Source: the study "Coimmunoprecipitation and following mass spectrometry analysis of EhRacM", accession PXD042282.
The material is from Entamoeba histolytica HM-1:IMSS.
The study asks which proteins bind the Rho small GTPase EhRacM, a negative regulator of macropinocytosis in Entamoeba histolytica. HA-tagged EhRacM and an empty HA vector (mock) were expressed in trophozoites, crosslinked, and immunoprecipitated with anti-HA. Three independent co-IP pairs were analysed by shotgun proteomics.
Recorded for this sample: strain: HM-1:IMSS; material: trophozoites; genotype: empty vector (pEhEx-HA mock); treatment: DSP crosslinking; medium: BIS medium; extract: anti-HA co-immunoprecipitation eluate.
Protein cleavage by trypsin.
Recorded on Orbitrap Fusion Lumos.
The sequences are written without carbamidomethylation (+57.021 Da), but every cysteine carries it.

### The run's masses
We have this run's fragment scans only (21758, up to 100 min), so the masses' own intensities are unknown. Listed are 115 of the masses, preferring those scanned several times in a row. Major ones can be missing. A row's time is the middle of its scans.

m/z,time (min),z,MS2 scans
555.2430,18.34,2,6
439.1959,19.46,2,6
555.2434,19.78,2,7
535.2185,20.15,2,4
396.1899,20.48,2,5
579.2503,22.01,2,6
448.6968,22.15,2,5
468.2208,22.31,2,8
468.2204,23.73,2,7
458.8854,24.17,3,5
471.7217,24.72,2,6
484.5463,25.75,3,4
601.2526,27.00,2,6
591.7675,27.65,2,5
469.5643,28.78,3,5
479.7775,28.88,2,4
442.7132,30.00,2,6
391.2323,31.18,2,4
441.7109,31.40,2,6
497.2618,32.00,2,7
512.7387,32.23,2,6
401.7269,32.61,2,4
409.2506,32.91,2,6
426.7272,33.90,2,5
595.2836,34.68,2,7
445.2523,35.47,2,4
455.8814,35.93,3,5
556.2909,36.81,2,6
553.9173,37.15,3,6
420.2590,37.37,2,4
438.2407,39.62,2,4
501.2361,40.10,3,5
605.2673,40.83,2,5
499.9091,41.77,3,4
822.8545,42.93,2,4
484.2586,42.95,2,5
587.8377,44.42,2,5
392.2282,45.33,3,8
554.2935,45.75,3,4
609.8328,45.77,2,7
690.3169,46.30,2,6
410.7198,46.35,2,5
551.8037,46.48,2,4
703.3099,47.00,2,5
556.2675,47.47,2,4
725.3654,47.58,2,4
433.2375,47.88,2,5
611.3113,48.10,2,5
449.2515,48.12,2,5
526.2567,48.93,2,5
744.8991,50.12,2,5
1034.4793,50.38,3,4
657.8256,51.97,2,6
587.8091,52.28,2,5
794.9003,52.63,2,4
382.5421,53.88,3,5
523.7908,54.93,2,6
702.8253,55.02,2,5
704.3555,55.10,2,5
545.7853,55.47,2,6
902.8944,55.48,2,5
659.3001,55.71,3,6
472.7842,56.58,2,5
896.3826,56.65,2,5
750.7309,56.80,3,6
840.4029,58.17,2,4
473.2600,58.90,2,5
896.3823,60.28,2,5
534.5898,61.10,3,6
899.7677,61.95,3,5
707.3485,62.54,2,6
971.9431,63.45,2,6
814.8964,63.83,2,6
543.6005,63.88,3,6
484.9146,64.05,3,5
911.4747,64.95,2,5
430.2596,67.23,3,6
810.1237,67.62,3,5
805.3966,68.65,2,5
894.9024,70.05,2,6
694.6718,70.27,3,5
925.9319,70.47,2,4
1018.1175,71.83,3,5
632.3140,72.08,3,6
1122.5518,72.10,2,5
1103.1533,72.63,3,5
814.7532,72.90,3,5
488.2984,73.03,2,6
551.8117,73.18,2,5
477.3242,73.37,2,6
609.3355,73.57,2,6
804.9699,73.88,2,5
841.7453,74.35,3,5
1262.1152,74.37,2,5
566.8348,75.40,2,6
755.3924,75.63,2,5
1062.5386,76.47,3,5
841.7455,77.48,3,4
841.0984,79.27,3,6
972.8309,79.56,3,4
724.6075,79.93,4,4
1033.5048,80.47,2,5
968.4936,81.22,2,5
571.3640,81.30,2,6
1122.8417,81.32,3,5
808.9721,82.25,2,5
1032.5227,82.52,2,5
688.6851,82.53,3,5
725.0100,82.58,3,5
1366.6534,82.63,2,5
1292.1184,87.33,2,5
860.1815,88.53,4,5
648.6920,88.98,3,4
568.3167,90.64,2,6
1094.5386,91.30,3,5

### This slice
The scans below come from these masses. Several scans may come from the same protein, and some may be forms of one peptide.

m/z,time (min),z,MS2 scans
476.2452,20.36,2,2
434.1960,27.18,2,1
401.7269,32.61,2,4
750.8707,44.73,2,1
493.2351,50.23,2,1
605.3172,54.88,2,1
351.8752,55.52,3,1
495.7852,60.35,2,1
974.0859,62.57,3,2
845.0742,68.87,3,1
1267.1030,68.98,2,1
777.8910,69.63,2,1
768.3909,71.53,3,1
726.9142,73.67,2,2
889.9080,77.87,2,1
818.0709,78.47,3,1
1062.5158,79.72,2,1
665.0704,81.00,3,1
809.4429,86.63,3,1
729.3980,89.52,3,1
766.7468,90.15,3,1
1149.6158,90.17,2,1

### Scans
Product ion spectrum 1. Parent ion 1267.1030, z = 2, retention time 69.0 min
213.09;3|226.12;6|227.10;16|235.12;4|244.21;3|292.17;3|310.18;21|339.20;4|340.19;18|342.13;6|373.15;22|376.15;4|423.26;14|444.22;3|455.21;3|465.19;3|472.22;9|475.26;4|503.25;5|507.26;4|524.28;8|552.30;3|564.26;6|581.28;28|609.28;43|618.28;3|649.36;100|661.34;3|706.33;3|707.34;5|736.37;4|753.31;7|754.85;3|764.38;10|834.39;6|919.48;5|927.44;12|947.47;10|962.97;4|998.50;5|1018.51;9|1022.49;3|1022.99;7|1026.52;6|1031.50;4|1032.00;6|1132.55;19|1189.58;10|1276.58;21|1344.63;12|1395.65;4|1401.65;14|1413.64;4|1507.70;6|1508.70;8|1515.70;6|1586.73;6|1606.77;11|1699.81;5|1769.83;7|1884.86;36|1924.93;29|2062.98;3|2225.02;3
Fragment assignments:
- 310.18: y2 +YK
- 423.26: y3 +L
- 552.30: y4 +E
- 649.36: y5 +P
- 764.38: y6 +D
- 927.44: y7 +Y
- 1026.52: y8 +V
- 1189.58: y9 +Y
- 1401.65: y11 +PD
- 1515.70: y12 +N
- 1586.73: y13 +A
- 1699.81: y14 +I
- 1924.93: y16 +PQ
- 962.97: y16++
- 1031.50: y17++ +H
- 373.15: b3 +GEW
- 472.22: b4 +V
- 609.28: b5 +H
- 706.33: b6 +P
- 834.39: b7 +Q
- 947.47: b8 +I
- 1018.51: b9 +A
- 1132.55: b10 +N
- 1344.63: b12 +PD
- 1507.70: b13 +Y
- 1606.77: b14 +V
- 1769.83: b15 +Y
- 1884.86: b16 +D
- 292.17: y2-H2O
- 1022.49: y17-H2O++
- 1022.99: y17-NH3++
- 444.22: a4
- 581.28: a5
- 919.48: a8
- 213.09: int(PD)
- 226.12: int(PQ)
- 227.10: int(PE)
- 235.12: int(HP)
- 339.20: int(PQI)
- 340.19: int(PEL)
- 342.13: int(DPE)
- 376.15: int(PDY)
- 455.21: int(DPEL)
- 503.25: int(PELY)
- 524.28: int(PQIAN)
- 753.31: int(PDYVYD)
- 1032.00: y17++ isotope
- 1508.70: b13 isotope
Peptide call: GEWVHPQIANPDYVYDPELYK (confidence 0.99)

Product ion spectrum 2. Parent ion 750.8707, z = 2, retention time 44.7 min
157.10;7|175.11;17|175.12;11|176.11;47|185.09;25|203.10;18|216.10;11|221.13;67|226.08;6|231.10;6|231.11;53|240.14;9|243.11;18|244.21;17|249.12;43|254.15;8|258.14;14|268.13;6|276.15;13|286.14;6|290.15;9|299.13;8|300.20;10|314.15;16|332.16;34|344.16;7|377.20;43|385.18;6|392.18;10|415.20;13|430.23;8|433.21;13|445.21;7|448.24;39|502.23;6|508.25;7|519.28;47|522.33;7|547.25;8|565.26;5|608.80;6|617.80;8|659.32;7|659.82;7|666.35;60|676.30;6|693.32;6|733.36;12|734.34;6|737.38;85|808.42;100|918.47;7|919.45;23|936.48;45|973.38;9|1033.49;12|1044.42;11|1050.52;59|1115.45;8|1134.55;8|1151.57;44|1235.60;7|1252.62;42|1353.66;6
Fragment assignments:
- 276.15: y2 +EK
- 377.20: y3 +T
- 448.24: y4 +A
- 519.28: y5 +A
- 666.35: y6 +F
- 737.38: y7 +A
- 808.42: y8 +A
- 936.48: y9 +Q
- 1050.52: y10 +N
- 1151.57: y11 +T
- 1252.62: y12 +T
- 1353.66: y13 +T
- 249.12: b2 +FT
- 565.26: b5 +TTN
- 693.32: b6 +Q
- 258.14: y2-H2O
- 430.23: y4-H2O
- 918.47: y9-H2O
- 919.45: y9-NH3
- 1033.49: y10-NH3
- 1134.55: y11-NH3
- 1235.60: y12-NH3
- 617.80: y12-H2O++
- 231.11: b2-H2O
- 332.16: b3-H2O
- 433.21: b4-H2O
- 547.25: b5-H2O
- 676.30: b6-NH3
- 221.13: a2
- 175.11: int(TT-CO)
- 185.09: int(TT-H2O)
- 203.10: int(TT)
- 216.10: int(TN)
- 231.10: int(TE)
- 243.11: int(NQ)
- 290.15: int(AAF)
- 314.15: int(NQA)
- 344.16: int(TNQ)
- 385.18: int(NQAA)
- 415.20: int(TNQA)
- 445.21: int(TTNQ)
Peptide call: FTTTNQAAFAATEK (confidence 0.99)

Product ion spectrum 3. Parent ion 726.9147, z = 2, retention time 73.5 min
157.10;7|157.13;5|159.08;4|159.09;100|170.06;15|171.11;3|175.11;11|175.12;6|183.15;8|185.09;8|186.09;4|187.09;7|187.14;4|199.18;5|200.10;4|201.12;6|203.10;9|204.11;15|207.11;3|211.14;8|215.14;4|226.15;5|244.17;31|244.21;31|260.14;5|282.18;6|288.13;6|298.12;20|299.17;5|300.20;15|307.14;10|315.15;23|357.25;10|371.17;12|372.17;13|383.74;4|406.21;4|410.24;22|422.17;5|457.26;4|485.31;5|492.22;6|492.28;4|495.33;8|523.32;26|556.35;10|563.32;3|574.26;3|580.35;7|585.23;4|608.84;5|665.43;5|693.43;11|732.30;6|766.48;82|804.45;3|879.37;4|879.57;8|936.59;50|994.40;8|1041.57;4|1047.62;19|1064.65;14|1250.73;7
Fragment assignments:
- 244.17: y2 +PK
- 357.25: y3 +L
- 485.31: y4 +Q
- 556.35: y5 +A
- 766.48: y7 +PL
- 383.74: y7++
- 879.57: y8 +L
- 936.59: y9 +G
- 1064.65: y10 +Q
- 1250.73: y11 +W
- 203.10: b2 +TT
- 226.15: y2-H2O
- 1047.62: y10-NH3
- 185.09: b2-H2O
- 371.17: b3-H2O
- 175.11: a2
- 171.11: int(GL)
- 183.15: int(LP-CO)
- 186.09: int(QG)
- 200.10: int(AQ)
- 211.14: int(LP)
- 260.14: int(TW-CO)
- 282.18: int(PLA)
- 288.13: int(TW)
- 299.17: int(QGL)
- 315.15: int(WQ)
- 372.17: int(WQG)
- 410.24: int(PLAQ)
- 523.32: int(PLAQL)
- 159.09: imm W
Peptide call: TTWQGLPLAQLPK (confidence 0.99)

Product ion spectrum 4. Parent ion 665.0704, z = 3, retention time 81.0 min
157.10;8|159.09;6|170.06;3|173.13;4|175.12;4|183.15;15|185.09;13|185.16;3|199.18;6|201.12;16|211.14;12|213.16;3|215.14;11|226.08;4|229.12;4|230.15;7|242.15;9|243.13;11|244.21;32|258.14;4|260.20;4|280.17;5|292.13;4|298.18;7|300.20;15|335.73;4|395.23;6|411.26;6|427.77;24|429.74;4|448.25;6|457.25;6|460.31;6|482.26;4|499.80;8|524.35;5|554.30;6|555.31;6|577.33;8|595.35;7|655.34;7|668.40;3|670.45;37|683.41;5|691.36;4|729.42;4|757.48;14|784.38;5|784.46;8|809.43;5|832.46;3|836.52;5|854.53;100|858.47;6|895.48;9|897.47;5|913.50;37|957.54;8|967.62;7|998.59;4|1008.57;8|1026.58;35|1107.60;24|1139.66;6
Fragment assignments:
- 260.20: y2 +LK
- 460.31: y4 +SL
- 670.45: y6 +PL
- 335.73: y6++
- 757.48: y7 +S
- 854.53: y8 +P
- 427.77: y8++
- 967.62: y9 +I
- 243.13: b2 +IE
- 913.50: b9
- 457.25: b9++
- 1026.58: b10 +I
- 1139.66: b11 +I
- 836.52: y8-H2O
- 895.48: b9-H2O
- 448.25: b9-H2O++
- 1008.57: b10-H2O
- 215.14: a2
- 998.59: a10
- 157.10: int(PS-CO)
- 173.13: int(LS-CO)
- 183.15: int(PL-CO)
- 185.09: int(PS)
- 201.12: int(LS)
- 211.14: int(PL)
- 230.15: int(TK)
- 258.14: int(SGI)
- 280.17: int(PLS-H2O)
- 298.18: int(PLS)
- 395.23: int(IPSP)
- 411.26: int(IIPS)
- 482.26: int(PSPLS)
- 524.35: int(PLSLL)
- 555.31: int(PLSSGI)
- 595.35: int(PSPLSL)
Peptide call: IETKPLSSGIIPSPLSLLK (confidence 0.90)

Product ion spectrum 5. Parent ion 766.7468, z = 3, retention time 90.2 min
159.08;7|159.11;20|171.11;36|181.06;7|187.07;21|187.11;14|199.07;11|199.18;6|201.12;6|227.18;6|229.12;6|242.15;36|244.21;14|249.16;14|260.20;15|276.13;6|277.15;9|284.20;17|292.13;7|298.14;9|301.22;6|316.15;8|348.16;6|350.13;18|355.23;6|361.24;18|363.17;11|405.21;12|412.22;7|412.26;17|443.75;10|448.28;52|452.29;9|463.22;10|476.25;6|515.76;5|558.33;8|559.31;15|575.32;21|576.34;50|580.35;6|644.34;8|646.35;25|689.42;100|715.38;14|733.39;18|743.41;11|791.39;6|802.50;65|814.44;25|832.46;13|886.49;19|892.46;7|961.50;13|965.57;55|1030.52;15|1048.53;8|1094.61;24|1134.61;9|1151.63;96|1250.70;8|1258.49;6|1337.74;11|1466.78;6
Fragment assignments:
- 260.20: y2 +LK
- 361.24: y3 +T
- 448.28: y4 +S
- 576.34: y5 +Q
- 689.42: y6 +L
- 802.50: y7 +L
- 965.57: y8 +Y
- 1094.61: y9 +E
- 1151.63: y10 +G
- 1250.70: y11 +V
- 1337.74: y12 +S
- 1466.78: y13 +E
- 171.11: b2 +AV
- 284.20: b3 +I
- 412.26: b4 +Q
- 575.32: b5 +Y
- 646.35: b6 +A
- 733.39: b7 +S
- 832.46: b8 +V
- 961.50: b9 +E
- 1048.53: b10 +S
- 558.33: y5-H2O
- 559.31: y5-NH3
- 1134.61: y10-NH3
- 715.38: b7-H2O
- 814.44: b8-H2O
- 1030.52: b10-H2O
- 159.08: int(AS)
- 159.11: int(SV-CO)
- 187.07: int(GE)
- 187.11: int(SV)
- 199.18: int(LL-CO)
- 201.12: int(VE-CO)
- 227.18: int(LL)
- 229.12: int(VE)
- 242.15: int(IQ)
- 249.16: int(YL-CO)
- 277.15: int(YL)
- 292.13: int(QY)
- 298.14: int(SVE-H2O)
- 316.15: int(SVE)
- 350.13: int(GEY)
- 355.23: int(LLQ)
- 363.17: int(QYA)
- 405.21: int(IQY)
- 463.22: int(GEYL)
- 476.25: int(IQYA)
Peptide call: AVIQYASVESVGEYLLQSTLK (confidence 0.99)

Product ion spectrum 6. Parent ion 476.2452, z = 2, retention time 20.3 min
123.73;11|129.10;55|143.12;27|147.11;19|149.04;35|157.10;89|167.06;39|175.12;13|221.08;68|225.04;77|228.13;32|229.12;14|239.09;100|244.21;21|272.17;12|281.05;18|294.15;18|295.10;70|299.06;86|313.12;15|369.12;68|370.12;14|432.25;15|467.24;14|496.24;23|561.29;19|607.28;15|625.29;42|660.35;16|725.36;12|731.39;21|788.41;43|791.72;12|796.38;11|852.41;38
Fragment assignments:
- 147.11: y1 +K
- 294.15: y2 +M[+15.9949]
- 496.24: y4 +TT
- 625.29: y5 +E
- 852.41: y8 +GAV
- 157.10: b2 +VG
- 228.13: b3 +A
- 432.25: y4-CH4SO
- 561.29: y5-CH4SO
- 607.28: y5-H2O
- 660.35: y6-CH4SO
- 731.39: y7-CH4SO
- 788.41: y8-CH4SO
- 129.10: a2
- 467.24: prec-H2O++
Peptide call: VGAVETTM[+15.9949]K (confidence 0.99)

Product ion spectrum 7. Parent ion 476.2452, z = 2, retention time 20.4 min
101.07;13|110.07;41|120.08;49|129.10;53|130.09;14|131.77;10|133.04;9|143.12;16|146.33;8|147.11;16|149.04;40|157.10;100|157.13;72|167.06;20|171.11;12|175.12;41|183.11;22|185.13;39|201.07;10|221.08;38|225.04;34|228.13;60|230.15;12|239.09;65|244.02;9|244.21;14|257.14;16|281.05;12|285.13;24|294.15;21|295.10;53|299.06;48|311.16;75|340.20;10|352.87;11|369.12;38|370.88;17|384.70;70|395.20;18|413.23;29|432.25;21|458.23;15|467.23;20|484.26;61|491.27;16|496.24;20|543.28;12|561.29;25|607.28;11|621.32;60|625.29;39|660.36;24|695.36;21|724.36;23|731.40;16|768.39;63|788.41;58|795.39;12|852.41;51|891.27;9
The same precursor as scan 6 and at about the same time. The peaks in common include scan 6's b2, b3, y1, y2, y4, y5 and y8.
Fragment assignments:
- 147.11: y1 +K
- 294.15: y2 +M[+15.9949]
- 395.20: y3 +T
- 496.24: y4 +T
- 625.29: y5 +E
- 724.36: y6 +V
- 795.39: y7 +A
- 852.41: y8 +G
- 157.10: b2 +VG
- 228.13: b3 +A
- 130.09: y1-NH3
- 230.15: y2-CH4SO
- 432.25: y4-CH4SO
- 561.29: y5-CH4SO
- 607.28: y5-H2O
- 660.36: y6-CH4SO
- 731.40: y7-CH4SO
- 788.41: y8-CH4SO
- 129.10: a2
- 467.23: prec-H2O++
Peptide call: VGAVETTM[+15.9949]K (confidence 0.99)

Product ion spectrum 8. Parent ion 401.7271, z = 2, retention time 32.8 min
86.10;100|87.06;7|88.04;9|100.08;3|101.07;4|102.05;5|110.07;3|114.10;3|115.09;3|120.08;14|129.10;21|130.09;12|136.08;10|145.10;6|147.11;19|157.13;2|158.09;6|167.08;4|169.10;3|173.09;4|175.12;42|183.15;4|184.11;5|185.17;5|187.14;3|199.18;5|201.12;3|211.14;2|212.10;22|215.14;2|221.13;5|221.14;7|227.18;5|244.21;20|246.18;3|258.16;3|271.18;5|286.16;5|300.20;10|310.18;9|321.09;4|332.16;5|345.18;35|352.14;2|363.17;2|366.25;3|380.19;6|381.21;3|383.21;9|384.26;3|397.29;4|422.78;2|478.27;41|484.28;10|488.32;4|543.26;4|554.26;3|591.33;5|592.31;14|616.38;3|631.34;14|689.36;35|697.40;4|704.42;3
Fragment assignments:
- 147.11: y1 +K
- 310.18: y2 +Y
- 381.21: y3 +A
- 478.27: y4 +P
- 592.31: y5 +N
- 689.36: y6 +P
- 345.18: y6++
- 211.14: b2 +IP
- 129.10: y1-H2O
- 130.09: y1-NH3
- 183.15: a2
- 169.10: int(PA)
- 184.11: int(PN-CO)
- 212.10: int(PN)
- 332.16: int(PAY)
- 380.19: int(PNPA)
- 543.26: int(PNPAY)
- 86.10: imm L/I
- 87.06: imm N
- 136.08: imm Y
Peptide call: IPNPAYK (confidence 0.99)

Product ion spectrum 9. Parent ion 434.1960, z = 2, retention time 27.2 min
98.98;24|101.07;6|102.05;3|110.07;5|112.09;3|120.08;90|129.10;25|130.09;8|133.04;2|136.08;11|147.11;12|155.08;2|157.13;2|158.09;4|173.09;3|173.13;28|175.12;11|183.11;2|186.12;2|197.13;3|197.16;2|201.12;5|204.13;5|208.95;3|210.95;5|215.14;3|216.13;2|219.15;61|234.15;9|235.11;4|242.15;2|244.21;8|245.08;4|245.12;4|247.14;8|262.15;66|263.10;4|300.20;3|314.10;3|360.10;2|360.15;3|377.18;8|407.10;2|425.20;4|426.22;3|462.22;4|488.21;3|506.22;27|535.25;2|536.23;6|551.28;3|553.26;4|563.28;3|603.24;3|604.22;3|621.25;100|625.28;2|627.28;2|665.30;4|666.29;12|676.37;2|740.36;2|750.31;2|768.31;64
Fragment assignments:
- 175.12: y1 +R
- 262.15: y2 +S
- 377.18: y3 +D
- 506.22: y4 +E
- 621.25: y5 +D
- 768.31: y6 +F
- 247.14: b2 +VF
- 158.09: y1-NH3
- 245.12: y2-NH3
- 360.15: y3-NH3
- 488.21: y4-H2O
- 603.24: y5-H2O
- 604.22: y5-NH3
- 750.31: y6-H2O
- 219.15: a2
- 235.11: int(FD-CO)
- 245.08: int(DE)
- 263.10: int(FD)
- 360.10: int(DED)
- 102.05: imm E
- 112.09: imm R-NH3
- 120.08: imm F
Peptide call: VFDEDSR (confidence 0.99)

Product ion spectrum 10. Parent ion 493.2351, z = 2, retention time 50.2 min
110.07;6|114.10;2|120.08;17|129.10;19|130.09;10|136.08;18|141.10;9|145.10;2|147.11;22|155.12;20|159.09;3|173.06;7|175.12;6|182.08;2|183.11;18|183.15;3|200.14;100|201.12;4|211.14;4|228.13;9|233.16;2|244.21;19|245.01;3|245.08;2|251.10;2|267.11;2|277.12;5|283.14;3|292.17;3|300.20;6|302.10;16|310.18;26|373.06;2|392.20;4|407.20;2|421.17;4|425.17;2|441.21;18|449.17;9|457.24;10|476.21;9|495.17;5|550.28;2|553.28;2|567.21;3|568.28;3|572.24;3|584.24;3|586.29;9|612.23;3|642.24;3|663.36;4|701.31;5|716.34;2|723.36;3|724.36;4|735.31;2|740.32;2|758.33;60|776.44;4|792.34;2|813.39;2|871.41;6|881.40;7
Fragment assignments:
- 147.11: y1 +K
- 310.18: y2 +Y
- 457.24: y3 +F
- 586.29: y4 +E
- 701.31: y5 +D
- 758.33: y6 +G
- 871.41: y7 +I
- 228.13: b2 +NI
- 129.10: y1-H2O
- 130.09: y1-NH3
- 292.17: y2-H2O
- 568.28: y4-H2O
- 740.32: y6-H2O
- 200.14: a2
- 173.06: int(GD)
- 245.08: int(DE)
- 277.12: int(EF)
- 302.10: int(GDE)
- 449.17: int(GDEF)
- 120.08: imm F
- 136.08: imm Y
Peptide call: NIGDEFYK (confidence 0.99)

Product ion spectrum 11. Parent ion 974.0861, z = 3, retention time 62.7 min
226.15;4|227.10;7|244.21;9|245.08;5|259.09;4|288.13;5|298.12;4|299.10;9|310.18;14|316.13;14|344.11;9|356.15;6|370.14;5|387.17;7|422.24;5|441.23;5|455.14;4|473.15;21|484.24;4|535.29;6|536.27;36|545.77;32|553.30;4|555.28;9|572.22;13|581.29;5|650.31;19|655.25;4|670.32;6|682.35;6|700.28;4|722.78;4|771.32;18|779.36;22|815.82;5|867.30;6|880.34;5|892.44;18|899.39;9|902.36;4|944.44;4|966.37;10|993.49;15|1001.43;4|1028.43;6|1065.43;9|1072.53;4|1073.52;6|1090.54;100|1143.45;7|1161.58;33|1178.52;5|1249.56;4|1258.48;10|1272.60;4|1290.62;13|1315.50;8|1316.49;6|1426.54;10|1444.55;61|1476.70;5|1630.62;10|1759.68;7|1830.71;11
Fragment assignments:
- 310.18: y2 +YK
- 536.27: y4 +PE
- 650.31: y5 +N
- 779.36: y6 +E
- 892.44: y7 +I
- 993.49: y8 +T
- 1090.54: y9 +P
- 545.77: y9++
- 1161.58: y10 +A
- 581.29: y10++
- 1290.62: y11 +E
- 1476.70: y12 +W
- 226.15: b2 +KP
- 484.24: b4 +EE
- 670.32: b5 +W
- 899.39: b7 +ND
- 1028.43: b8 +E
- 1143.45: b9 +D
- 1258.48: b10 +D
- 1315.50: b11 +G
- 1444.55: b12 +E
- 722.78: b12++
- 1630.62: b13 +W
- 815.82: b13++
- 1759.68: b14 +E
- 880.34: b14++
- 1830.71: b15 +A
- 1072.53: y9-H2O
- 1073.52: y9-NH3
- 1272.60: y11-H2O
- 1426.54: b12-H2O
- 227.10: int(PE)
- 245.08: int(DE)
- 259.09: int(EE)
- 288.13: int(EW-CO)
- 298.12: int(EW-H2O)
- 316.13: int(EW)
- 356.15: int(PEE)
- 387.17: int(WEA)
- 441.23: int(PTIE)
- 555.28: int(PTIEN)
Peptide call: KPEEWNDEDDGEWEAPTIENPEYK (confidence 0.99)

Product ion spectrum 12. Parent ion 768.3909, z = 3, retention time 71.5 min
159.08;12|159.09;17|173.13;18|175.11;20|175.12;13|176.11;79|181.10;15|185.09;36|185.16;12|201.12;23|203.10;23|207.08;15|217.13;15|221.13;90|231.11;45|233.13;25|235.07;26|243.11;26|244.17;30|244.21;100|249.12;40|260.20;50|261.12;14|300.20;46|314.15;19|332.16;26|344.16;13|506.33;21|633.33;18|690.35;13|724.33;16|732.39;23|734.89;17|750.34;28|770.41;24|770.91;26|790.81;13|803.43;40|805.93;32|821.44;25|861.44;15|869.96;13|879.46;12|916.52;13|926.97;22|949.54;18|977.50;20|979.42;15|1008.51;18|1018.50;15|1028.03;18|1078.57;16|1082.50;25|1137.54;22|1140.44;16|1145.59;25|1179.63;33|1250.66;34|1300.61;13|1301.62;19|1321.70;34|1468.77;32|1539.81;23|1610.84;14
Compared with scan 2, the neutral mass is about 802.42 Da heavier. The peaks in common include that scan's b2. Shifted by that mass: scan 2's y2 to 1078.57 (y9 here), y3 to 1179.63 (y10 here), y4 to 1250.66 (y11 here), y5 to 1321.70 (y12 here), y6 to 1468.77 (y13 here).
Fragment assignments:
- 260.20: y2 +LK
- 506.33: y4 +FV
- 821.44: y7 +AED
- 949.54: y8 +K
- 1078.57: y9 +E
- 1179.63: y10 +T
- 1250.66: y11 +A
- 1321.70: y12 +A
- 1468.77: y13 +F
- 734.89: y13++
- 1539.81: y14 +A
- 770.41: y14++
- 1610.84: y15 +A
- 805.93: y15++
- 869.96: y16++ +Q
- 926.97: y17++ +N
- 977.50: y18++ +T
- 1028.03: y19++ +T
- 249.12: b2 +FT
- 732.39: y6-H2O
- 803.43: y7-H2O
- 861.44: y16-NH3++
- 231.11: b2-H2O
- 332.16: b3-H2O
- 221.13: a2
- 175.11: int(TT-CO)
- 185.09: int(TT-H2O)
- 203.10: int(TT)
- 243.11: int(NQ)
- 314.15: int(NQA)
- 344.16: int(TNQ)
- 770.91: y14++ isotope
Peptide call: FTTTNQAAFAATEKAEDFVLK (confidence 0.99)

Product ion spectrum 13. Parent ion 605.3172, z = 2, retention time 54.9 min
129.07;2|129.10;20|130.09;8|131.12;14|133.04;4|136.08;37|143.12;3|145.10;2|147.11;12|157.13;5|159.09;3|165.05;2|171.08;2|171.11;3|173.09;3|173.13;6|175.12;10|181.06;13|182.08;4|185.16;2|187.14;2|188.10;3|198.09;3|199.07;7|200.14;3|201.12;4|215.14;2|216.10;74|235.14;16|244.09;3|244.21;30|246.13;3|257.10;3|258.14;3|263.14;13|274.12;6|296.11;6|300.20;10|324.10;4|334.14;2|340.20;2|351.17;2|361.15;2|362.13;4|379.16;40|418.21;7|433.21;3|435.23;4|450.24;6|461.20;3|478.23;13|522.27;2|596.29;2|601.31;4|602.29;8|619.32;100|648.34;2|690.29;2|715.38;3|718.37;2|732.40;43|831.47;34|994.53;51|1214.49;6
Fragment assignments:
- 175.12: y1 +R
- 435.23: y3 +PY
- 522.27: y4 +S
- 619.32: y5 +P
- 732.40: y6 +I
- 831.47: y7 +V
- 994.53: y8 +Y
- 216.10: b2 +SQ
- 379.16: b3 +Y
- 478.23: b4 +V
- 418.21: y3-NH3
- 601.31: y5-H2O
- 602.29: y5-NH3
- 715.38: y6-NH3
- 198.09: b2-H2O
- 199.07: b2-NH3
- 361.15: b3-H2O
- 362.13: b3-NH3
- 461.20: b4-NH3
- 188.10: a2
- 351.17: a3
- 450.24: a4
- 235.14: int(YV-CO)
- 263.14: int(YV)
- 136.08: imm Y
Peptide call: SQYVIPSPYR (confidence 0.99)

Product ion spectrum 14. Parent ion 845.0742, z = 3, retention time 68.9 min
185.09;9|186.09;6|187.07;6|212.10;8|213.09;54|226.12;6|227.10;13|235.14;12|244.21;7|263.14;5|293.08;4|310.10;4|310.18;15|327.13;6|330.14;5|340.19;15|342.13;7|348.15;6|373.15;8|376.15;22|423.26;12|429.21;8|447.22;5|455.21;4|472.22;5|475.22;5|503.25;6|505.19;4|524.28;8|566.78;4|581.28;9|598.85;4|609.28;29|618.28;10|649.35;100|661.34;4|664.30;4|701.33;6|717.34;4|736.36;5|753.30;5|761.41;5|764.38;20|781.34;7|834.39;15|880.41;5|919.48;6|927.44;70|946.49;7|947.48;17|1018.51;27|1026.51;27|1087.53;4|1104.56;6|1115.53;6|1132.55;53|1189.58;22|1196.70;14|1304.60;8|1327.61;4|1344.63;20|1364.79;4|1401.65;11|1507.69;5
The same neutral mass as scan 1, in a different charge state and at about the same time. The peaks in common include that scan's y2, y3, y5, y6, y7, y8, y9 and y11.
Fragment assignments:
- 310.18: y2 +YK
- 423.26: y3 +L
- 649.35: y5 +PE
- 764.38: y6 +D
- 927.44: y7 +Y
- 1026.51: y8 +V
- 1189.58: y9 +Y
- 1304.60: y10 +D
- 1401.65: y11 +P
- 701.33: y11++
- 187.07: b2 +GE
- 373.15: b3 +W
- 472.22: b4 +V
- 609.28: b5 +H
- 834.39: b7 +PQ
- 947.48: b8 +I
- 1018.51: b9 +A
- 1132.55: b10 +N
- 566.78: b10++
- 1344.63: b12 +PD
- 1507.69: b13 +Y
- 1115.53: b10-NH3
- 1327.61: b12-NH3
- 664.30: b12-NH3++
- 581.28: a5
- 919.48: a8
- 1104.56: a10
- 185.09: int(PD-CO)
- 186.09: int(AN)
- 212.10: int(NP)
- 213.09: int(PD)
- 226.12: int(PQ)
- 227.10: int(PE)
- 235.14: int(YV-CO)
- 263.14: int(YV)
- 327.13: int(NPD)
- 340.19: int(PEL)
- 342.13: int(DPE)
- 376.15: int(PDY)
- 455.21: int(DPEL)
- 475.22: int(PDYV)
- 503.25: int(PELY)
- 505.19: int(YDPE)
- 524.28: int(PQIAN)
- 753.30: int(PDYVYD)
Peptide call: GEWVHPQIANPDYVYDPELYK (confidence 0.99)

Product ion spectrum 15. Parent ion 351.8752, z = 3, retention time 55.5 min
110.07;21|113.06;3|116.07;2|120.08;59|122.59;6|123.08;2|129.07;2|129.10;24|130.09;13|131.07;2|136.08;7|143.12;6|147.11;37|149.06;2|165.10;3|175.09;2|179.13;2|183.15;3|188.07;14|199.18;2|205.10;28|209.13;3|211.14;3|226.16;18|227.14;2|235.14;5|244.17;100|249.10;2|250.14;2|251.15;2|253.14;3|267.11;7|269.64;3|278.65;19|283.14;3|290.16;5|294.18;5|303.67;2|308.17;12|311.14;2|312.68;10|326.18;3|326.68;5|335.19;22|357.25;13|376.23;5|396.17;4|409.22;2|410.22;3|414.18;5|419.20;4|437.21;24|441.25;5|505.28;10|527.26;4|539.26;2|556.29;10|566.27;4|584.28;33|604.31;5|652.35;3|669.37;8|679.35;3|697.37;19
Fragment assignments:
- 147.11: y1 +K
- 244.17: y2 +P
- 122.59: y2++
- 357.25: y3 +I
- 179.13: y3++
- 308.17: b3 +GLH
- 437.21: b4 +E
- 584.28: b5 +F
- 697.37: b6 +L
- 129.10: y1-H2O
- 130.09: y1-NH3
- 226.16: y2-H2O
- 227.14: y2-NH3
- 290.16: b3-H2O
- 419.20: b4-H2O
- 566.27: b5-H2O
- 679.35: b6-H2O
- 143.12: a2
- 409.22: a4
- 556.29: a5
- 669.37: a6
- 183.15: int(IP-CO)
- 211.14: int(IP)
- 249.10: int(HE-H2O)
- 251.15: int(LH)
- 267.11: int(HE)
- 396.17: int(HEF-H2O)
- 414.18: int(HEF)
- 527.26: int(LHEF)
- 110.07: imm H
- 120.08: imm F
Peptide call: GLHEFLIPK (confidence 0.99)

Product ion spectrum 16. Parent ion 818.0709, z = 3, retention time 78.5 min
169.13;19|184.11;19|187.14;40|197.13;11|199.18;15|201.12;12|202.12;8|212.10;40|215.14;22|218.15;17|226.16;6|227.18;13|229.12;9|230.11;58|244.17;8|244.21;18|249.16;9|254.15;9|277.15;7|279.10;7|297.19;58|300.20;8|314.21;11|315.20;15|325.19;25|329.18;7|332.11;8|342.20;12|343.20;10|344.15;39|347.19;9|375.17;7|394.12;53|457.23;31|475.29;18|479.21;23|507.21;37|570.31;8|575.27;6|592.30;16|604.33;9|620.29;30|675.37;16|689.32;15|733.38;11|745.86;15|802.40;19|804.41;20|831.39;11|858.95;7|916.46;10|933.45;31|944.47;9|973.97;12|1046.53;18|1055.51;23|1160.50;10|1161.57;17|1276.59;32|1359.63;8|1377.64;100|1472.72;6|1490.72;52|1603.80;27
Fragment assignments:
- 218.15: y2 +AK
- 347.19: y3 +E
- 475.29: y4 +K
- 604.33: y5 +E
- 675.37: y6 +A
- 804.41: y7 +E
- 933.45: y8 +E
- 1046.53: y9 +I
- 1161.57: y10 +D
- 1276.59: y11 +D
- 1377.64: y12 +T
- 689.32: y12++
- 1490.72: y13 +I
- 745.86: y13++
- 1603.80: y14 +L
- 802.40: y14++
- 858.95: y15++ +I
- 916.46: y16++ +D
- 973.97: y17++ +D
- 1055.51: y18++ +Y
- 230.11: b3 +AGT
- 343.20: b4 +I
- 201.12: y2-NH3
- 329.18: y3-H2O
- 1359.63: y12-H2O
- 1472.72: y13-H2O
- 212.10: b3-H2O
- 325.19: b4-H2O
- 831.39: b8-H2O
- 944.47: b9-H2O
- 202.12: a3
- 315.20: a4
- 187.14: int(TI-CO)
- 197.13: int(TI-H2O)
- 199.18: int(IL-CO)
- 215.14: int(TI)
- 227.18: int(IL)
- 229.12: int(DI)
- 249.16: int(IY-CO)
- 277.15: int(IY)
- 279.10: int(YD)
- 332.11: int(TDD)
- 342.20: int(DIL)
- 344.15: int(DDI)
- 394.12: int(YDD)
- 457.23: int(DDIL)
- 507.21: int(IYDD)
Peptide call: AGTIYDDILITDDIEEAEKEAK (confidence 0.99)

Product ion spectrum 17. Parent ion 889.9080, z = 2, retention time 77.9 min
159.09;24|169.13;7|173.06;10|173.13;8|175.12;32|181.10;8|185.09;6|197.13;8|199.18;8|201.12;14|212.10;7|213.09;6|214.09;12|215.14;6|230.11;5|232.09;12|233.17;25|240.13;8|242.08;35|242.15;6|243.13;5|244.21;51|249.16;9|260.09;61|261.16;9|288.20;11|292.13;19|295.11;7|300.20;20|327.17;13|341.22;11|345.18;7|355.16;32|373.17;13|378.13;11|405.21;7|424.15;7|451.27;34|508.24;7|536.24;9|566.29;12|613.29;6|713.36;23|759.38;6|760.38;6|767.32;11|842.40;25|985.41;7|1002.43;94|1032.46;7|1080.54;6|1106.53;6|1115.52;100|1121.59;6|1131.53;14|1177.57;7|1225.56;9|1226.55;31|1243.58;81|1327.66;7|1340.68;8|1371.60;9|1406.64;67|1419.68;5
Fragment assignments:
- 175.12: y1 +R
- 288.20: y2 +I
- 451.27: y3 +Y
- 566.29: y4 +D
- 713.36: y5 +F
- 842.40: y6 +E
- 1002.43: y7 +C
- 1115.52: y8 +L
- 1243.58: y9 +Q
- 1406.64: y10 +Y
- 173.06: b2 +DG
- 260.09: b3 +S
- 373.17: b4 +L
- 536.24: b5 +Y
- 985.41: y7-NH3
- 1225.56: y9-H2O
- 1226.55: y9-NH3
- 613.29: y9-H2O++
- 242.08: b3-H2O
- 355.16: b4-H2O
- 232.09: a3
- 345.18: a4
- 508.24: a5
- 173.13: int(SL-CO)
- 201.12: int(SL)
- 242.15: int(QL)
- 292.13: int(YQ)
- 405.21: int(LYQ)
Peptide call: DGSLYQLCEFDYIR (confidence 0.99)

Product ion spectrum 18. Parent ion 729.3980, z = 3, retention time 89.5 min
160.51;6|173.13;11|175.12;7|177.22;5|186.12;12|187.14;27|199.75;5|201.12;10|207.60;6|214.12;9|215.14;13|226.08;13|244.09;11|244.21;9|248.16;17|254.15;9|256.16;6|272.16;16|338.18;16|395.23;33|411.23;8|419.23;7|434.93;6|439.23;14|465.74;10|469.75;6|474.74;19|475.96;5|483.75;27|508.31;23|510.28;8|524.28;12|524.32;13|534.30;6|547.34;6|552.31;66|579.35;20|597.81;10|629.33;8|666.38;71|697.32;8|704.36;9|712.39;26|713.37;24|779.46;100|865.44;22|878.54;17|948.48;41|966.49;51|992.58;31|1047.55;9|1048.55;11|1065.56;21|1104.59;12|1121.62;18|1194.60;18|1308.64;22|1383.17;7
Fragment assignments:
- 248.16: y2 +TK
- 395.23: y3 +F
- 508.31: y4 +L
- 579.35: y5 +A
- 666.38: y6 +S
- 779.46: y7 +I
- 878.54: y8 +V
- 992.58: y9 +N
- 1121.62: y10 +E
- 215.14: b2 +TI
- 439.23: b4 +SH
- 552.31: b5 +L
- 865.44: b8 +PTD
- 966.49: b9 +T
- 483.75: b9++
- 1065.56: b10 +V
- 1194.60: b11 +E
- 597.81: b11++
- 1308.64: b12 +N
- 704.36: b13++ +V
- 1104.59: y10-NH3
- 534.30: b5-H2O
- 948.48: b9-H2O
- 474.74: b9-H2O++
- 1047.55: b10-H2O
- 524.28: b10-H2O++
- 187.14: a2
- 524.32: a5
- 173.13: int(IS-CO)
- 186.12: int(NV-CO)
- 201.12: int(IS)
- 214.12: int(NV)
- 226.08: int(EN-H2O)
- 244.09: int(EN)
- 254.15: int(ISA-H2O)
- 272.16: int(ISA)
- 338.18: int(ISH)
- 419.23: int(SALF)
- 1048.55: b10-H2O isotope
Peptide call: TISHLPTDTVENVISALFTK (confidence 0.99)

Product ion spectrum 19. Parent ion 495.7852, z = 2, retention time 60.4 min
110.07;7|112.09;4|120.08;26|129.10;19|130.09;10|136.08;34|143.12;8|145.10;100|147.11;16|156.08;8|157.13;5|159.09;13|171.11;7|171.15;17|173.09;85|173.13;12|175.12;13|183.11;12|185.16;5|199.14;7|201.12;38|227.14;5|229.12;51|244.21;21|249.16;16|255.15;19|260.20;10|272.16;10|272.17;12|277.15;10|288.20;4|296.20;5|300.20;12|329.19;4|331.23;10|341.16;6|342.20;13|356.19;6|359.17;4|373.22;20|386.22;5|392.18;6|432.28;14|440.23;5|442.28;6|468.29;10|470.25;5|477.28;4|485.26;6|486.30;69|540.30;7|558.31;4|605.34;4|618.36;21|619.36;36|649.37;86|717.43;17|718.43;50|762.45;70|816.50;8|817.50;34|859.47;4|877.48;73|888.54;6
Fragment assignments:
- 175.12: y1 +R
- 272.17: y2 +P
- 373.22: y3 +T
- 486.30: y4 +L
- 649.37: y5 +Y
- 762.45: y6 +L
- 877.48: y7 +D
- 229.12: b2 +ID
- 342.20: b3 +L
- 255.15: y2-NH3
- 356.19: y3-NH3
- 468.29: y4-H2O
- 859.47: y7-H2O
- 201.12: a2
- 249.16: int(LY-CO)
- 277.15: int(LY)
- 392.18: int(DLY)
- 112.09: imm R-NH3
- 136.08: imm Y
Peptide call: IDLYLTPR (confidence 0.99)
Another precursor seems to contribute: TAVVWTALK, charge 2, m/z 494.80; its peaks: y1 147.11, b2 173.09, y2 260.20, b3 272.16, y3 331.23, y4 432.28, y5 618.36, y6 717.43, y7 816.50

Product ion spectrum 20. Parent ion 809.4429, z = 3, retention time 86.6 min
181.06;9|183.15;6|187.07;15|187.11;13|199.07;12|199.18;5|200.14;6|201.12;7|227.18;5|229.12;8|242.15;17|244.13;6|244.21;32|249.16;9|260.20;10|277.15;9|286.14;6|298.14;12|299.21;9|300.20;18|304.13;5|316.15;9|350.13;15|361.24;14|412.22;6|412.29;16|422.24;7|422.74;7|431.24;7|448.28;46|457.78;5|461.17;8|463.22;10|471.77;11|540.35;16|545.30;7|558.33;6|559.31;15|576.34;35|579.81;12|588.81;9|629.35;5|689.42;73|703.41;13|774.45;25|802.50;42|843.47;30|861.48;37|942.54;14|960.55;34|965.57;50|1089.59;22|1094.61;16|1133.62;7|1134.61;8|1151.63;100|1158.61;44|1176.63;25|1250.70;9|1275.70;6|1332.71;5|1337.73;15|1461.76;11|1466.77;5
Compared with scan 5, the neutral mass is about 128.09 Da heavier. Shared peaks include that scan's y6, y7, y8, y9, y10, y11, y12 and y13. Shifted by that mass: that scan's b2 to 299.21 (b3 here), b3 to 412.29 (b4 here), b4 to 540.35 (b5 here), b5 to 703.41 (b6 here), b6 to 774.45 (b7 here).
Fragment assignments:
- 260.20: y2 +LK
- 361.24: y3 +T
- 448.28: y4 +S
- 576.34: y5 +Q
- 689.42: y6 +L
- 802.50: y7 +L
- 965.57: y8 +Y
- 1094.61: y9 +E
- 1151.63: y10 +G
- 1250.70: y11 +V
- 1337.73: y12 +S
- 1466.77: y13 +E
- 200.14: b2 +KA
- 299.21: b3 +V
- 412.29: b4 +I
- 540.35: b5 +Q
- 703.41: b6 +Y
- 774.45: b7 +A
- 861.48: b8 +S
- 431.24: b8++
- 960.55: b9 +V
- 1089.59: b10 +E
- 545.30: b10++
- 1176.63: b11 +S
- 588.81: b11++
- 1275.70: b12 +V
- 1332.71: b13 +G
- 1461.76: b14 +E
- 558.33: y5-H2O
- 559.31: y5-NH3
- 1133.62: y10-H2O
- 1134.61: y10-NH3
- 843.47: b8-H2O
- 422.24: b8-H2O++
- 942.54: b9-H2O
- 471.77: b9-H2O++
- 1158.61: b11-H2O
- 579.81: b11-H2O++
- 629.35: b12-H2O++
- 187.07: int(GE)
- 187.11: int(SV)
- 199.18: int(LL-CO)
- 201.12: int(VE-CO)
- 227.18: int(LL)
- 229.12: int(VE)
- 242.15: int(IQ)
- 244.13: int(SVG)
- 249.16: int(YL-CO)
- 277.15: int(YL)
- 286.14: int(VGE)
- 298.14: int(SVE-H2O)
- 316.15: int(SVE)
- 350.13: int(GEY)
- 463.22: int(GEYL)
- 422.74: b8-H2O++ isotope
Peptide call: KAVIQYASVESVGEYLLQSTLK (confidence 0.99)

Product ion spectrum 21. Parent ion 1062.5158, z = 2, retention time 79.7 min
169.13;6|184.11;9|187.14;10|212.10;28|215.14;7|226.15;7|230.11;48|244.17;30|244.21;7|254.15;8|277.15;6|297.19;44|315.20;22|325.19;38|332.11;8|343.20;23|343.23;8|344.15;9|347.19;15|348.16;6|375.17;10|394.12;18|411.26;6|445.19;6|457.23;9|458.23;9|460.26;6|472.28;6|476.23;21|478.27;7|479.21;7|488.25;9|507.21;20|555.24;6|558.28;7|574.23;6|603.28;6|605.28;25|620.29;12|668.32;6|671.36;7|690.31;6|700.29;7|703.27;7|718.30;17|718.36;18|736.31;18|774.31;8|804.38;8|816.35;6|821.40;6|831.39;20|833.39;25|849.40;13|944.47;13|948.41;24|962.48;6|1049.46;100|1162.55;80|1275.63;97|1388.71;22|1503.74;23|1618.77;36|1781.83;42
Compared with scan 16, this peptide measures about 328.17 Da lighter. Shared peaks include that scan's b3 and b4. Shifted by that mass: that scan's y6 to 347.19 (y3 here), y7 to 476.23 (y4 here), y8 to 605.28 (y5 here), y9 to 718.36 (y6 here), y10 to 833.39 (y7 here).
Fragment assignments:
- 347.19: y3 +AEK
- 476.23: y4 +E
- 605.28: y5 +E
- 718.36: y6 +I
- 833.39: y7 +D
- 948.41: y8 +D
- 1049.46: y9 +T
- 1162.55: y10 +I
- 1275.63: y11 +L
- 1388.71: y12 +I
- 1503.74: y13 +D
- 1618.77: y14 +D
- 1781.83: y15 +Y
- 230.11: b3 +AGT
- 343.20: b4 +I
- 736.31: b7 +YDD
- 849.40: b8 +I
- 962.48: b9 +L
- 458.23: y4-H2O
- 816.35: y7-NH3
- 212.10: b3-H2O
- 325.19: b4-H2O
- 488.25: b5-H2O
- 603.28: b6-H2O
- 718.30: b7-H2O
- 831.39: b8-H2O
- 944.47: b9-H2O
- 315.20: a4
- 821.40: a8
- 187.14: int(TI-CO)
- 215.14: int(TI)
- 277.15: int(IY)
- 332.11: int(TDD)
- 344.15: int(DDI)
- 394.12: int(YDD)
- 445.19: int(ITDD)
- 457.23: int(DDIL)
- 507.21: int(IYDD)
Peptide call: AGTIYDDILITDDIEEAEK (confidence 0.99)

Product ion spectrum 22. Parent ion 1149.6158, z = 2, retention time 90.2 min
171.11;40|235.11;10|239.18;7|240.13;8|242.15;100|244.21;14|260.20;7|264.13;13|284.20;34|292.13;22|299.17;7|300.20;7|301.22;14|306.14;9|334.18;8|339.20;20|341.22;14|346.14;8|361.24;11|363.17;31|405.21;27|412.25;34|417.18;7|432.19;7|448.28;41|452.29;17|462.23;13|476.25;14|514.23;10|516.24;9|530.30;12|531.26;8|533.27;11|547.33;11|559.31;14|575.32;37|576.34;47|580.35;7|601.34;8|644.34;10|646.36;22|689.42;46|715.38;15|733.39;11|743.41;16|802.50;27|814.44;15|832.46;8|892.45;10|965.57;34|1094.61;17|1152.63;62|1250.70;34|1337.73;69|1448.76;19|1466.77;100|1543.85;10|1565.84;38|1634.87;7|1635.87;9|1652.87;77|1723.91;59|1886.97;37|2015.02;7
The same neutral mass as scan 5, at another charge and at about the same time. Recurring here: that scan's y5, y6, y7, y8, y9, y11, y12 and y13.
Fragment assignments:
- 260.20: y2 +LK
- 361.24: y3 +T
- 448.28: y4 +S
- 576.34: y5 +Q
- 689.42: y6 +L
- 802.50: y7 +L
- 965.57: y8 +Y
- 1094.61: y9 +E
- 1250.70: y11 +VG
- 1337.73: y12 +S
- 1466.77: y13 +E
- 1565.84: y14 +V
- 1652.87: y15 +S
- 1723.91: y16 +A
- 1886.97: y17 +Y
- 2015.02: y18 +Q
- 171.11: b2 +AV
- 284.20: b3 +I
- 412.25: b4 +Q
- 575.32: b5 +Y
- 646.36: b6 +A
- 733.39: b7 +S
- 832.46: b8 +V
- 559.31: y5-NH3
- 1448.76: y13-H2O
- 1634.87: y15-H2O
- 715.38: b7-H2O
- 814.44: b8-H2O
- 235.11: int(YA)
- 242.15: int(IQ)
- 264.13: int(QY-CO)
- 292.13: int(QY)
- 341.22: int(VIQ)
- 363.17: int(QYA)
- 405.21: int(IQY)
- 476.25: int(IQYA)
- 1635.87: y15-H2O isotope
Peptide call: AVIQYASVESVGEYLLQSTLK (confidence 0.99)

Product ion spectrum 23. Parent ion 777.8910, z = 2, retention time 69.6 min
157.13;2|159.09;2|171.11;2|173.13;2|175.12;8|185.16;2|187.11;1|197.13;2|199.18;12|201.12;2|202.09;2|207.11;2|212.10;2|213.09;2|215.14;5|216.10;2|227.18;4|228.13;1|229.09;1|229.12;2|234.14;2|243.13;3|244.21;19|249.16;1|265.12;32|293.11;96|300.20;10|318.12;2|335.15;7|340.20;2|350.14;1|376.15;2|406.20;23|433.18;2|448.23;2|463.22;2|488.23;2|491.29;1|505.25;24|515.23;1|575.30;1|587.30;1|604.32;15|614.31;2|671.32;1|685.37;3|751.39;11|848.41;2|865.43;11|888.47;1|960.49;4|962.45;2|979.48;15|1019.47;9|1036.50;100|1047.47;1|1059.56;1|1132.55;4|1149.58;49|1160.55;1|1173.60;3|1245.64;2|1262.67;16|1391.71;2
Fragment assignments:
- 175.12: y1 +R
- 335.15: y2 +C
- 448.23: y3 +L
- 505.25: y4 +G
- 604.32: y5 +V
- 751.39: y6 +F
- 865.43: y7 +N
- 979.48: y8 +N
- 1036.50: y9 +G
- 1149.58: y10 +I
- 575.30: y10++
- 1262.67: y11 +I
- 1391.71: y12 +E
- 293.11: b2 +YE
- 406.20: b3 +I
- 318.12: y2-NH3
- 488.23: y4-NH3
- 587.30: y5-NH3
- 848.41: y7-NH3
- 962.45: y8-NH3
- 1019.47: y9-NH3
- 1132.55: y10-NH3
- 1245.64: y11-NH3
- 265.12: a2
- 171.11: int(IG)
- 199.18: int(II-CO)
- 215.14: int(EI-CO)
- 227.18: int(II)
- 229.09: int(NN)
- 243.13: int(EI)
- 433.18: int(GNNF)
Peptide call: YEIIGNNFVGLCR (confidence 0.99)
Another precursor seems to contribute: VGIINVFQPQSTPR, charge 2, m/z 778.43; its peaks: y6 685.37, y8 960.49, y9 1059.56, y10 1173.60

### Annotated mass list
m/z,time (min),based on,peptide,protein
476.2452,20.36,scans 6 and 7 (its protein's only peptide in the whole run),VGAVETTM[+15.9949]K,Phosducin-like protein (C4LZ58) (rests on one peptide)
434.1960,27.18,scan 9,VFDEDSR,phosphatidylinositol 3-kinase (C4M4S6)
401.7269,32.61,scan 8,IPNPAYK,CRT
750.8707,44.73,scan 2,FTTTNQAAFAATEK,phosphatidylinositol 3-kinase (C4M4S6)
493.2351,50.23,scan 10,NIGDEFYK,phosphatidylinositol 3-kinase (C4M4S6)
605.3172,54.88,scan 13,SQYVIPSPYR,phosphatidylinositol 3-kinase (C4M4S6)
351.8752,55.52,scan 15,GLHEFLIPK,phosphatidylinositol 3-kinase (C4M4S6)
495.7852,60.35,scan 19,IDLYLTPR,phosphatidylinositol 3-kinase (C4M4S6)
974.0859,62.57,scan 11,KPEEWNDEDDGEWEAPTIENPEYK,CRT
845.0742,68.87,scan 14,GEWVHPQIANPDYVYDPELYK,CRT
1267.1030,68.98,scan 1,GEWVHPQIANPDYVYDPELYK,CRT
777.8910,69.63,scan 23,YEIIGNNFVGLCR,phosphatidylinositol 3-kinase (C4M4S6)
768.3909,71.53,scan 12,FTTTNQAAFAATEKAEDFVLK,phosphatidylinositol 3-kinase (C4M4S6)
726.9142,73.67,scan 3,TTWQGLPLAQLPK,phosphatidylinositol 3-kinase (C4M4S6)
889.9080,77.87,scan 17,DGSLYQLCEFDYIR,phosphatidylinositol 3-kinase (C4M4S6)
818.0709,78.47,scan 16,AGTIYDDILITDDIEEAEKEAK,CRT
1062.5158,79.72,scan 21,AGTIYDDILITDDIEEAEK,CRT
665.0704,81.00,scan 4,IETKPLSSGIIPSPLSLLK,phosphatidylinositol 3-kinase (C4M4S6)
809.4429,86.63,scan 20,KAVIQYASVESVGEYLLQSTLK,phosphatidylinositol 3-kinase (C4M4S6)
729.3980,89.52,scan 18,TISHLPTDTVENVISALFTK,phosphatidylinositol 3-kinase (C4M4S6)
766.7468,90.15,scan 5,AVIQYASVESVGEYLLQSTLK,phosphatidylinositol 3-kinase (C4M4S6)
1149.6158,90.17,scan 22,AVIQYASVESVGEYLLQSTLK,phosphatidylinositol 3-kinase (C4M4S6)

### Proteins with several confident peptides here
- Scans 1, 8, 11, 14, 16 and 21: 5 peptides of Calreticulin (CRT, P83003). These scans cover residues 242-265, 273-300 and 316-337 of its 389 residues.
- Scans 2, 3, 4, 5, 9, 10, 12, 13, 15, 17, 18, 19, 20, 22 and 23: 14 peptides of phosphatidylinositol 3-kinase (EHI_095130, C4M4S6). These scans cover residues 7-16, 18-30, 32-50, 127-133, 160-202, 261-301, 304-312, 315-328 and 337-344 of its 1124 residues.